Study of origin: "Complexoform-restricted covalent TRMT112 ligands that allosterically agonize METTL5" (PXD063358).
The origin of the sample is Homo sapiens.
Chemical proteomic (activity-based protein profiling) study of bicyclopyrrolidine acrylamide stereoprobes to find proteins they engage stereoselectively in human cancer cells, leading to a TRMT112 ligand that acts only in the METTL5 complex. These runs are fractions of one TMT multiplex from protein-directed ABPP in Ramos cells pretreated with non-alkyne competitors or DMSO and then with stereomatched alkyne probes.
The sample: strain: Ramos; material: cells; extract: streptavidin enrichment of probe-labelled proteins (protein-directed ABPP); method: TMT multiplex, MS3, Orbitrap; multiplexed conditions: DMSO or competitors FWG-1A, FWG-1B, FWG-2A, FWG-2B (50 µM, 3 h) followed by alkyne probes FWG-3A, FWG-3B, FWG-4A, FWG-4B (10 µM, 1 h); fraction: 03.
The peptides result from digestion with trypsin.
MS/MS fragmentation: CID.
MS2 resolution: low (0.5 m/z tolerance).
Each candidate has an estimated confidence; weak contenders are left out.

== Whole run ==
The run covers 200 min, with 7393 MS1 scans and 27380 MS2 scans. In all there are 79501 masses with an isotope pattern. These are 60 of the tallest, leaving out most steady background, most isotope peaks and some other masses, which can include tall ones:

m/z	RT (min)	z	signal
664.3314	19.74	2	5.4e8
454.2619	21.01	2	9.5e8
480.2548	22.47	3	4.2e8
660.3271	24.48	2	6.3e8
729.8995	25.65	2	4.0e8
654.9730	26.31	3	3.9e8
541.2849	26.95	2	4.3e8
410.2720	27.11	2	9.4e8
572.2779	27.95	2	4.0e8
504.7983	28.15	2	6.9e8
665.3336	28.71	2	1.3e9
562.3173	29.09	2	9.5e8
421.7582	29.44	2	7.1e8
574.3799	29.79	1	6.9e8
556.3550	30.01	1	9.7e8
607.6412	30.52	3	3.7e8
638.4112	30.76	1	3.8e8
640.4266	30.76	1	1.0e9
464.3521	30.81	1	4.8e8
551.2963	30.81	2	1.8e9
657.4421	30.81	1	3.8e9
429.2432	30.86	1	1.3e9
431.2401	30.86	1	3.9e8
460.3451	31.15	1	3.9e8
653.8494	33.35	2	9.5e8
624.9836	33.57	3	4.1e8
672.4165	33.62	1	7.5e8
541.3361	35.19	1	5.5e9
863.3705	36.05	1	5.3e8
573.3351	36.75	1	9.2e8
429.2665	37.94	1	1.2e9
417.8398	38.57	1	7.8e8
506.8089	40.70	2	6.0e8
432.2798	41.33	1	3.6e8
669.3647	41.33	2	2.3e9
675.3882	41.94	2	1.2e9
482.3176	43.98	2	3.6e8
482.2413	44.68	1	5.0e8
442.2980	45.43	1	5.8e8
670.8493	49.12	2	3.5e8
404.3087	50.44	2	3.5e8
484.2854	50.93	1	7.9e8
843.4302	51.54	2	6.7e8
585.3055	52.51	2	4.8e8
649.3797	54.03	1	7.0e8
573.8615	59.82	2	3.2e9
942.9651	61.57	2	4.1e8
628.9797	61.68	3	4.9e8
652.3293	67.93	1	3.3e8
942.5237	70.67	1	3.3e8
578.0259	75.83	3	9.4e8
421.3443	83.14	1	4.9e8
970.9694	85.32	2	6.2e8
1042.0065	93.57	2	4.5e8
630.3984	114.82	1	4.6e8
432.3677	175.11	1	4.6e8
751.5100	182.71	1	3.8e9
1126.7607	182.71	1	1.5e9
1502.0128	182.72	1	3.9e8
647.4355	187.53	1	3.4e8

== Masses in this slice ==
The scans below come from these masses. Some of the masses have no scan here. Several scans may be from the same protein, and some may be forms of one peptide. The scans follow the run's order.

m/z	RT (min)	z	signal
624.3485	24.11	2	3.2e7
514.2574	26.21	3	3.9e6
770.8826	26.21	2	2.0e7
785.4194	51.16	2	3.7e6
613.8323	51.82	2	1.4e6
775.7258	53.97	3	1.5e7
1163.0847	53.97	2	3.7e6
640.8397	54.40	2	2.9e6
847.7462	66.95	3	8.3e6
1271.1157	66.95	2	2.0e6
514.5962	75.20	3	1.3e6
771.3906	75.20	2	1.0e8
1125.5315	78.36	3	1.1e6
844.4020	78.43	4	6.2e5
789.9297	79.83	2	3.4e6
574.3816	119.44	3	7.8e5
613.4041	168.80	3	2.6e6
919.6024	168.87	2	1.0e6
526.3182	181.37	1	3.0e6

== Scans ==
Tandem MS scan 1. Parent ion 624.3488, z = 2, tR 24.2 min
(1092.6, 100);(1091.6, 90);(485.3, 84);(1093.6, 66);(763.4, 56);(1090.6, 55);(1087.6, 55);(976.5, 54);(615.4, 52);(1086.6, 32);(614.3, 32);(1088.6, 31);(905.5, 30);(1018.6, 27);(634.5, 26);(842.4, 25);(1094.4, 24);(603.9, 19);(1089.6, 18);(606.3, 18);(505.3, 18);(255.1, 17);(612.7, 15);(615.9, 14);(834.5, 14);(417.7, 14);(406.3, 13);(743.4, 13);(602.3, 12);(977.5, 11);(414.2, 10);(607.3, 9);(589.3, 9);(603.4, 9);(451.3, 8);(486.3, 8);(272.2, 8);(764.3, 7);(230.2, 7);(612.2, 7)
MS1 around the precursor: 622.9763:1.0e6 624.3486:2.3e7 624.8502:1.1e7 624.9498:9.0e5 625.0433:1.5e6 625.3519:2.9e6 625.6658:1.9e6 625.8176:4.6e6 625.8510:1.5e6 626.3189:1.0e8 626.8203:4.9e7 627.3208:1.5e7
Best hit: [+304.2071]-TVEEAAAPR
Match probability: 99%
From: Calcium/calmodulin-dependent protein kinase type IV (CAMK4, Q16566)
Fragment matches: [(272.2, "y2"), (414.2, "y4"), (485.3, "y5"), (614.3, "y6"), (743.4, "y7"), (842.4, "y8"), (406.3, "b1"), (505.3, "b2"), (634.5, "b3"), (763.4, "b4"), (834.5, "b5"), (905.5, "b6"), (976.5, "b7"), (255.1, "y2-NH3"), (606.3, "a3"), (615.4, "p-H2O^2"), (486.3, "y5 M+1"), (764.3, "b4 M+1"), (977.5, "b7 M+1")]

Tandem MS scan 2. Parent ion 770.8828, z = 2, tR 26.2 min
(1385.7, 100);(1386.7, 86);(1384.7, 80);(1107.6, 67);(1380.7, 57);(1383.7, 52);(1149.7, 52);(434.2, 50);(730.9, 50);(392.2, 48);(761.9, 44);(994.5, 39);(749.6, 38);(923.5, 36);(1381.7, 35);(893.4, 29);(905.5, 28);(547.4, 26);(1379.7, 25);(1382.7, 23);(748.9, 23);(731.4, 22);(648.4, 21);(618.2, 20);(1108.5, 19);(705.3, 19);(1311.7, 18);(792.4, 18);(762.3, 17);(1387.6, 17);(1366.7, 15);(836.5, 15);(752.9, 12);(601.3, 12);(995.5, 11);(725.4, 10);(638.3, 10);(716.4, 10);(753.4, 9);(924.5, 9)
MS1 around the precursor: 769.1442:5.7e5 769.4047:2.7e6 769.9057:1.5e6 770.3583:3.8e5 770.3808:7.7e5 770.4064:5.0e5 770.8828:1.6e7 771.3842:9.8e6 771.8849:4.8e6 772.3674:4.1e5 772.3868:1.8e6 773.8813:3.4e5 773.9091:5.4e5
Best hit: [+304.2071]-ELTTSSPEGC[+57.0215]R
Match probability: 99%
From: Interferon regulatory factor 4 (IRF4, Q15306)
Fragment matches: [(392.2, "y3"), (618.2, "y5"), (705.3, "y6"), (792.4, "y7"), (893.4, "y8"), (994.5, "y9"), (1107.6, "y10"), (434.2, "b1"), (547.4, "b2"), (648.4, "b3"), (749.6, "b4"), (836.5, "b5"), (923.5, "b6"), (1149.7, "b8"), (1366.7, "b10"), (601.3, "y5-NH3"), (731.4, "b4-H2O"), (905.5, "b6-H2O"), (761.9, "p-H2O^2"), (924.5, "b6 M+1"), (995.5, "y9 M+1"), (1108.5, "y10 M+1")]

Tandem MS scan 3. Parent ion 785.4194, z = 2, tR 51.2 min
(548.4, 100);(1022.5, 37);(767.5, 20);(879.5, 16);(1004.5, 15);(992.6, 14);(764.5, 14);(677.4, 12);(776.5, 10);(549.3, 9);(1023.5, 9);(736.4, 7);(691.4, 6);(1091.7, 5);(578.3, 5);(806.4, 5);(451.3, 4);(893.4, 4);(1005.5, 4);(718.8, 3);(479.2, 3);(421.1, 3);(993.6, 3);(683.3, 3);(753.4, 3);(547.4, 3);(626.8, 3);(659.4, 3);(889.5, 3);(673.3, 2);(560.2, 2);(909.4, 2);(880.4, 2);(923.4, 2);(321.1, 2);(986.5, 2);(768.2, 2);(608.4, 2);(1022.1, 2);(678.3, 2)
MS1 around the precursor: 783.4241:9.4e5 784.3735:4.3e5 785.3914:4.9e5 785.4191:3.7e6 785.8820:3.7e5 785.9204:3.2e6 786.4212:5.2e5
Best hit: YSEVVLDSEPK[+304.2071]
Match probability: 99%
From: Signaling threshold-regulating transmembrane adapter 1 (SIT1, Q9Y3P8)
Fragment matches: [(548.4, "y2"), (677.4, "y3"), (764.5, "y4"), (879.5, "y5"), (992.6, "y6"), (1091.7, "y7"), (479.2, "b4"), (578.3, "b5"), (691.4, "b6"), (806.4, "b7"), (893.4, "b8"), (1022.5, "b9"), (659.4, "y3-H2O"), (560.2, "b5-H2O"), (673.3, "b6-H2O"), (1004.5, "b9-H2O"), (776.5, "p-H2O^2"), (549.3, "y2 M+1"), (678.3, "y3 M+1"), (880.4, "y5 M+1"), (993.6, "y6 M+1"), (1023.5, "b9 M+1")]

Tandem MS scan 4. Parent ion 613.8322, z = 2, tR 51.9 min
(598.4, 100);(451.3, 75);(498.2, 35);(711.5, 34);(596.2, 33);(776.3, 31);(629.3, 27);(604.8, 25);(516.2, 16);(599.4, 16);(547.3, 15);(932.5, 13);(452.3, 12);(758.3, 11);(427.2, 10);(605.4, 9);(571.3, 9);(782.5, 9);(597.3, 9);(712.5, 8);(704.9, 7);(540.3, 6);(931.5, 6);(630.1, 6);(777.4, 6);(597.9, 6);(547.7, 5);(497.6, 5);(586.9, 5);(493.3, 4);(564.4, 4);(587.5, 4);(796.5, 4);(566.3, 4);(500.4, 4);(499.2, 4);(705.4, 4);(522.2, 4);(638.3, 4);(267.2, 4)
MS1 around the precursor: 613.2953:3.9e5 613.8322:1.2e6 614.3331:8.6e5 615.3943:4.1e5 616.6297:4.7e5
Best hit: EEDAALFK[+304.2071]
Match probability: 99%
From: Interferon regulatory factor 4 (IRF4, Q15306)
Fragment matches: [(451.3, "y1"), (598.4, "y2"), (711.5, "y3"), (782.5, "y4"), (516.2, "b5"), (629.3, "b6"), (776.3, "b7"), (427.2, "b4-H2O"), (498.2, "b5-H2O"), (758.3, "b7-H2O"), (604.8, "p-H2O^2"), (452.3, "y1 M+1"), (499.2, "b5-H2O M+1"), (599.4, "y2 M+1"), (630.1, "b6 M+1"), (712.5, "y3 M+1"), (777.4, "b7 M+1")]

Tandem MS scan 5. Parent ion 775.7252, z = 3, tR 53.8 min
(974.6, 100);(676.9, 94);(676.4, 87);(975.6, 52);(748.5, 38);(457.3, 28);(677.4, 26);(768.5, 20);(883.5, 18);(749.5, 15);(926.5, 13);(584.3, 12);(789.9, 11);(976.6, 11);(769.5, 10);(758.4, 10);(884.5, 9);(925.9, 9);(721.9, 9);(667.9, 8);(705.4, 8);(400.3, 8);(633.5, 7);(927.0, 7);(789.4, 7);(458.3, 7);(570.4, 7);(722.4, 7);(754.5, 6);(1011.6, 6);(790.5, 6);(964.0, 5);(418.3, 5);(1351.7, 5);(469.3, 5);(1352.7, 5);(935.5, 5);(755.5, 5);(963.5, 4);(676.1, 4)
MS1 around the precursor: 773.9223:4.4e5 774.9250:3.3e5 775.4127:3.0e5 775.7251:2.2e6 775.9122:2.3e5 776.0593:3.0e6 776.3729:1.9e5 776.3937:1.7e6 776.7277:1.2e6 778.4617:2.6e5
Best hit: [+304.2071]-LSQDPEPDQQDPTLGGPAR
Match probability: 99%
From: Signaling threshold-regulating transmembrane adapter 1 (SIT1, Q9Y3P8)
Fragment matches: [(400.3, "y4"), (457.3, "y5"), (768.5, "y8"), (883.5, "y9"), (1011.6, "y10"), (1351.7, "y13"), (676.4, "y13^2"), (789.9, "y15^2"), (418.3, "b1"), (633.5, "b3"), (748.5, "b4"), (974.6, "b6"), (721.9, "b10^2"), (963.5, "b15^2"), (925.9, "b14-H2O^2"), (458.3, "y5 M+1"), (749.5, "b4 M+1"), (769.5, "y8 M+1"), (884.5, "y9 M+1"), (975.6, "b6 M+1"), (1352.7, "y13 M+1")]

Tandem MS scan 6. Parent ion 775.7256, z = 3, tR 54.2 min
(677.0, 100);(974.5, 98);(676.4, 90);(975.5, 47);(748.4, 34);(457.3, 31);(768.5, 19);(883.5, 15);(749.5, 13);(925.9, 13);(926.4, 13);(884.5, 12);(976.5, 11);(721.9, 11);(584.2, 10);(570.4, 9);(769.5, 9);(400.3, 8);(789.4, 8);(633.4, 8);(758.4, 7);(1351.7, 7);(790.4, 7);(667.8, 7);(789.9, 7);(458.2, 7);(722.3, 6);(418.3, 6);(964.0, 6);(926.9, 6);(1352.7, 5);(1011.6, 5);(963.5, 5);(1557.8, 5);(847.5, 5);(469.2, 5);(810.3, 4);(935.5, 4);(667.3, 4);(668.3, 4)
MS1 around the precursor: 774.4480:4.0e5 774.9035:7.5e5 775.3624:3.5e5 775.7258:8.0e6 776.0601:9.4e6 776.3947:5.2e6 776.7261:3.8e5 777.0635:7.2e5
The same precursor as scan 5 and at about the same time. Recurring here: that scan's y4, y5, y8, y9, y10, y13, y13^2 and y15^2.
Best hit: [+304.2071]-LSQDPEPDQQDPTLGGPAR
Match probability: 99%
From: Signaling threshold-regulating transmembrane adapter 1 (SIT1, Q9Y3P8)
Fragment matches: [(400.3, "y4"), (457.3, "y5"), (570.4, "y6"), (768.5, "y8"), (883.5, "y9"), (1011.6, "y10"), (1351.7, "y13"), (676.4, "y13^2"), (789.4, "y15^2"), (418.3, "b1"), (633.4, "b3"), (748.4, "b4"), (974.5, "b6"), (721.9, "b10^2"), (1557.8, "b11"), (963.5, "b15^2"), (667.3, "y13-H2O^2"), (925.9, "b14-H2O^2"), (458.2, "y5 M+1"), (749.5, "b4 M+1"), (769.5, "y8 M+1"), (975.5, "b6 M+1"), (1352.7, "y13 M+1")]

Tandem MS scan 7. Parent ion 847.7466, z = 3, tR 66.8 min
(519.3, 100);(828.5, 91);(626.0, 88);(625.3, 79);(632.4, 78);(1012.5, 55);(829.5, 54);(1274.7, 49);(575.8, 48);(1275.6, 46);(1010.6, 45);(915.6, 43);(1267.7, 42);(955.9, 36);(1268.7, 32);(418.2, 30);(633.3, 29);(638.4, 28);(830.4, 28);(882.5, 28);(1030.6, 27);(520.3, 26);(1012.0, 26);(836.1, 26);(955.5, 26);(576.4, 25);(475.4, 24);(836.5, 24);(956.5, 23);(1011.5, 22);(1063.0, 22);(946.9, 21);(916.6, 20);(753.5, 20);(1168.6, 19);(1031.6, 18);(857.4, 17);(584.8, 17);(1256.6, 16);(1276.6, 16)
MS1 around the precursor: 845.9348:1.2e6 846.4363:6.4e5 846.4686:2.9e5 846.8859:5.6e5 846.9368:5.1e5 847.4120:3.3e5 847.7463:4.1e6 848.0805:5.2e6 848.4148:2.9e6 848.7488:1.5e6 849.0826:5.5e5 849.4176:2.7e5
Best hit: [+304.2071]-AVYDEQGTVDEDSPVLTQDR
Match probability: 99%
From: DnaJ homolog subfamily C member 9 (DNAJC9, Q8WXX5)
Fragment matches: [(418.2, "y3"), (519.3, "y4"), (632.4, "y5"), (828.5, "y7"), (915.6, "y8"), (1030.6, "y9"), (1274.7, "y11"), (475.4, "b2"), (638.4, "b3"), (753.5, "b4"), (882.5, "b5"), (1010.6, "b6"), (1168.6, "b8"), (584.8, "b8^2"), (1267.7, "b9"), (857.4, "b13^2"), (955.9, "b15^2"), (1012.0, "b16^2"), (1063.0, "b17^2"), (1256.6, "y11-H2O"), (520.3, "y4 M+1"), (633.3, "y5 M+1"), (829.5, "y7 M+1"), (916.6, "y8 M+1"), (1011.5, "b6 M+1"), (1031.6, "y9 M+1"), (1268.7, "b9 M+1"), (1275.6, "y11 M+1")]

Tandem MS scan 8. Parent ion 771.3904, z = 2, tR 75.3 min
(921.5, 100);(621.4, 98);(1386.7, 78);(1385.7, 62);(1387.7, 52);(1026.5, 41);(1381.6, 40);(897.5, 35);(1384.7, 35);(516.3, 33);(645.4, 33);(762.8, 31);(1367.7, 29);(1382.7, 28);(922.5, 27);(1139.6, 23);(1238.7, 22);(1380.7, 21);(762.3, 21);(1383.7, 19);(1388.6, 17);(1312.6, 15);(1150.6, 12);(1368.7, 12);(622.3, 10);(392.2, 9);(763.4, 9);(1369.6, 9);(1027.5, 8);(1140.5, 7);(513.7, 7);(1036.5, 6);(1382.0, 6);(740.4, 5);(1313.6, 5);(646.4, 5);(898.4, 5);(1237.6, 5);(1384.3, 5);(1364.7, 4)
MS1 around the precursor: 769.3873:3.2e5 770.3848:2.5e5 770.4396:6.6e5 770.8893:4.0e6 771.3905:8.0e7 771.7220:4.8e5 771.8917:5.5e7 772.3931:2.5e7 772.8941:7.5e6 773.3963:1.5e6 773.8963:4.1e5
Best hit: [+304.2071]-SNDFEELVER
Match probability: 99%
From: Interferon regulatory factor 4 (IRF4, Q15306)
Fragment matches: [(516.3, "y4"), (645.4, "y5"), (921.5, "y7"), (1036.5, "y8"), (1150.6, "y9"), (392.2, "b1"), (621.4, "b3"), (897.5, "b5"), (1026.5, "b6"), (1139.6, "b7"), (1238.7, "b8"), (1367.7, "b9"), (740.4, "a4"), (762.8, "p-H2O^2"), (622.3, "b3 M+1"), (646.4, "y5 M+1"), (898.4, "b5 M+1"), (922.5, "y7 M+1"), (1027.5, "b6 M+1"), (1140.5, "b7 M+1"), (1368.7, "b9 M+1")]

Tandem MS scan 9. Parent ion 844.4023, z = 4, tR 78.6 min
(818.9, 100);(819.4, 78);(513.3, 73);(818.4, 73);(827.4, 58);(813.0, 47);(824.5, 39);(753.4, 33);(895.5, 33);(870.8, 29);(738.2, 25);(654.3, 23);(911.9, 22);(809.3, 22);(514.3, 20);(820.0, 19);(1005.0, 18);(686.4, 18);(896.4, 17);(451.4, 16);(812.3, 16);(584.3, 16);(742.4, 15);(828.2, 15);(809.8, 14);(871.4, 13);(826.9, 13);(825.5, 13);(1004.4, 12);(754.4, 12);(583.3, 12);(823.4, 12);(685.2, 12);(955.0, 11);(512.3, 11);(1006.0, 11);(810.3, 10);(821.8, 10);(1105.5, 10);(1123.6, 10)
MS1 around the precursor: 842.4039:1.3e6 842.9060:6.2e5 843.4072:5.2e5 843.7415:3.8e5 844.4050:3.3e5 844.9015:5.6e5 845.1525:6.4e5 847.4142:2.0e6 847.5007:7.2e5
Best hit: [+42.0106]-AAQGAAAAVAAGTSGVAGEGEPGPGENAAAEGTAPSPGR
Match probability: 90%
From: Histone acetyltransferase KAT8 (KAT8, Q9H7Z6)
Fragment matches: [(513.3, "y5"), (584.3, "y6"), (685.2, "y7"), (742.4, "y8"), (871.4, "y9"), (818.9, "y18^2"), (911.9, "y20^2"), (1004.4, "y22^2"), (512.3, "b6"), (583.3, "b7"), (654.3, "b8"), (753.4, "b9"), (824.5, "b10"), (895.5, "b11"), (1123.6, "b14-NH3"), (514.3, "y5 M+1"), (754.4, "b9 M+1"), (825.5, "b10 M+1"), (896.4, "b11 M+1")]

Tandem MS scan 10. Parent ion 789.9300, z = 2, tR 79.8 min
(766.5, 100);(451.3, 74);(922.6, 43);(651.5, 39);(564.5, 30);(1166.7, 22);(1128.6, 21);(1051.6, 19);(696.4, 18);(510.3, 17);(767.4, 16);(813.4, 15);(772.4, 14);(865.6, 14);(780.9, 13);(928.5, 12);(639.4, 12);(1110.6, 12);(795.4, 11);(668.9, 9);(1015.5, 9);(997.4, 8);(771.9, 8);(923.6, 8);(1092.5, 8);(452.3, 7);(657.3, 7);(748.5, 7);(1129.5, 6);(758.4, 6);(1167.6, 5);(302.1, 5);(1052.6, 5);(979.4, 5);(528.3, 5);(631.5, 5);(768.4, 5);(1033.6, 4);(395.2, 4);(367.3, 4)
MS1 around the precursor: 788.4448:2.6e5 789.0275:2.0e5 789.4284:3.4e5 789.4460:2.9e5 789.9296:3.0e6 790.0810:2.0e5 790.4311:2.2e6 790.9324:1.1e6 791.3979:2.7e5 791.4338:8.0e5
Best hit: ELGLDEGVDSLK[+304.2071]
Match probability: 99%
From: DnaJ homolog subfamily C member 9 (DNAJC9, Q8WXX5)
Fragment matches: [(451.3, "y1"), (564.5, "y2"), (651.5, "y3"), (766.5, "y4"), (865.6, "y5"), (922.6, "y6"), (1051.6, "y7"), (1166.7, "y8"), (668.9, "y10^2"), (528.3, "b5"), (657.3, "b6"), (813.4, "b8"), (928.5, "b9"), (1015.5, "b10"), (1128.6, "b11"), (748.5, "y4-H2O"), (1033.6, "y7-H2O"), (631.5, "y9-H2O^2"), (395.2, "b4-H2O"), (510.3, "b5-H2O"), (639.4, "b6-H2O"), (696.4, "b7-H2O"), (795.4, "b8-H2O"), (997.4, "b10-H2O"), (1110.6, "b11-H2O"), (780.9, "p-H2O^2"), (452.3, "y1 M+1"), (767.4, "y4 M+1"), (923.6, "y6 M+1"), (1052.6, "y7 M+1"), (1129.5, "b11 M+1"), (1167.6, "y8 M+1")]

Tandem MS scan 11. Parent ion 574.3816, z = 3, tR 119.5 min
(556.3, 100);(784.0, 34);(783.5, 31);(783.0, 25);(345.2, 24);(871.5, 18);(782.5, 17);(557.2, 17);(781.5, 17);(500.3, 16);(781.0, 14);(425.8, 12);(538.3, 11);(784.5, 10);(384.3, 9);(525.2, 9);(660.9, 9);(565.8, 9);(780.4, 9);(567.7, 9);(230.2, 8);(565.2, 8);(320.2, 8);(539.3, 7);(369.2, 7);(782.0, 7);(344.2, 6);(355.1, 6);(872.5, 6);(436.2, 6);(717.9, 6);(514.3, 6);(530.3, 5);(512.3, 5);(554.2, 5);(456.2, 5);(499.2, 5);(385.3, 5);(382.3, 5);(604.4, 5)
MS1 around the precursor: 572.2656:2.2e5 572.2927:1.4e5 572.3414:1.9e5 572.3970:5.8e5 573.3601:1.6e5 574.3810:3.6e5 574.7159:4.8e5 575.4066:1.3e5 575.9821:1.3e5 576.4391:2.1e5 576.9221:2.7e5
Best hit: [+304.2071]-K[+304.2071]LPPYIILR
Match probability: 90%
From: Pogo transposable element with KRAB domain (POGK, Q9P215)
Fragment matches: [(514.3, "y4"), (871.5, "y7"), (436.2, "y7^2"), (369.2, "b1^2"), (425.8, "b2^2"), (604.4, "b5^2"), (660.9, "b6^2"), (384.3, "y3-NH3"), (872.5, "y7 M+1")]

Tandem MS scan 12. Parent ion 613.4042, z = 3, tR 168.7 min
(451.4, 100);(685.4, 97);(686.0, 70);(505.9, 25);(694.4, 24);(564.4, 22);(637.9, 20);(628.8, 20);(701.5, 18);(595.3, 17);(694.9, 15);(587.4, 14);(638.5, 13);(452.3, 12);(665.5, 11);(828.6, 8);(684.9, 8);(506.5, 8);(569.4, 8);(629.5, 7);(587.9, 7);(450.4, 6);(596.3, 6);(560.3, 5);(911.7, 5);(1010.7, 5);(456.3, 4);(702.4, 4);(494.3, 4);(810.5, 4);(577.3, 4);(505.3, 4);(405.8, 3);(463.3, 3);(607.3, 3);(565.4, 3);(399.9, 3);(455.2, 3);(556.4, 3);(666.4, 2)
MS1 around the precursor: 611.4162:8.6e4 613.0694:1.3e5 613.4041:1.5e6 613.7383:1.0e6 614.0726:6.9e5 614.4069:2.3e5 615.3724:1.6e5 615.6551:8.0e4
Best hit: [+304.2071]-ALLVPLVYTIK[+304.2071]
Match probability: 99%
From: Cytochrome c1, heme protein, mitochondrial (CYC1, P08574)
Fragment matches: [(451.4, "y1"), (564.4, "y2"), (665.5, "y3"), (828.6, "y4"), (569.4, "y7^2"), (701.5, "b4"), (399.9, "b5^2"), (911.7, "b6"), (1010.7, "b7"), (505.9, "b7^2"), (587.4, "b8^2"), (637.9, "b9^2"), (694.4, "b10^2"), (810.5, "y4-H2O"), (628.8, "b9-H2O^2"), (685.4, "b10-H2O^2"), (452.3, "y1 M+1"), (565.4, "y2 M+1"), (702.4, "b4 M+1")]

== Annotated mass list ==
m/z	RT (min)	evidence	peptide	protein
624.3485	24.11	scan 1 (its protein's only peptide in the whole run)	[+304.2071]-TVEEAAAPR	CAMK4 (rests on one peptide)
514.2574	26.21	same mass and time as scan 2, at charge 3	[+304.2071]-ELTTSSPEGC[+57.0215]R	IRF4
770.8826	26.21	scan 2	[+304.2071]-ELTTSSPEGC[+57.0215]R	IRF4
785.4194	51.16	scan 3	YSEVVLDSEPK[+304.2071]	SIT1
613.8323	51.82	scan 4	EEDAALFK[+304.2071]	IRF4
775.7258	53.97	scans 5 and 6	[+304.2071]-LSQDPEPDQQDPTLGGPAR	SIT1
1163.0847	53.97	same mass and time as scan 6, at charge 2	[+304.2071]-LSQDPEPDQQDPTLGGPAR	SIT1
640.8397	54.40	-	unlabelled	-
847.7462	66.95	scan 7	[+304.2071]-AVYDEQGTVDEDSPVLTQDR	DNAJC9
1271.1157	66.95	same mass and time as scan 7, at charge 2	[+304.2071]-AVYDEQGTVDEDSPVLTQDR	DNAJC9
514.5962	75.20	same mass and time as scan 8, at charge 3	[+304.2071]-SNDFEELVER	IRF4
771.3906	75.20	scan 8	[+304.2071]-SNDFEELVER	IRF4
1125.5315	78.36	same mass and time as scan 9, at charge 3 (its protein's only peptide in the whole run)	[+42.0106]-AAQGAAAAVAAGTSGVAGEGEPGPGENAAAEGTAPSPGR	KAT8 (rests on one peptide)
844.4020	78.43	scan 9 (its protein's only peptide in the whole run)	[+42.0106]-AAQGAAAAVAAGTSGVAGEGEPGPGENAAAEGTAPSPGR	KAT8 (rests on one peptide)
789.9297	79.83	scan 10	ELGLDEGVDSLK[+304.2071]	DNAJC9
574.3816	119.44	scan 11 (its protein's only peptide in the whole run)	[+304.2071]-K[+304.2071]LPPYIILR	POGK (rests on one peptide)
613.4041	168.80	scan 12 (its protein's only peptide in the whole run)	[+304.2071]-ALLVPLVYTIK[+304.2071]	CYC1 (rests on one peptide)
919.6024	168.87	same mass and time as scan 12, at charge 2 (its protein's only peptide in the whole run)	[+304.2071]-ALLVPLVYTIK[+304.2071]	CYC1 (rests on one peptide)
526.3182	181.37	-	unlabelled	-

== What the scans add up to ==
- Scans 2, 4 and 8: 3 peptides of Interferon regulatory factor 4 (IRF4, Q15306). These scans cover residues 65-72, 104-113 and 265-275 of its 451 residues.
- Scans 3, 5 and 6: 2 peptides of Signaling threshold-regulating transmembrane adapter 1 (SIT1, Q9Y3P8). These scans cover residues 101-119 and 148-158 of its 196 residues.
- Scans 7 and 10: 2 peptides of DnaJ homolog subfamily C member 9 (DNAJC9, Q8WXX5). These scans cover residues 76-95 and 206-217 of its 260 residues.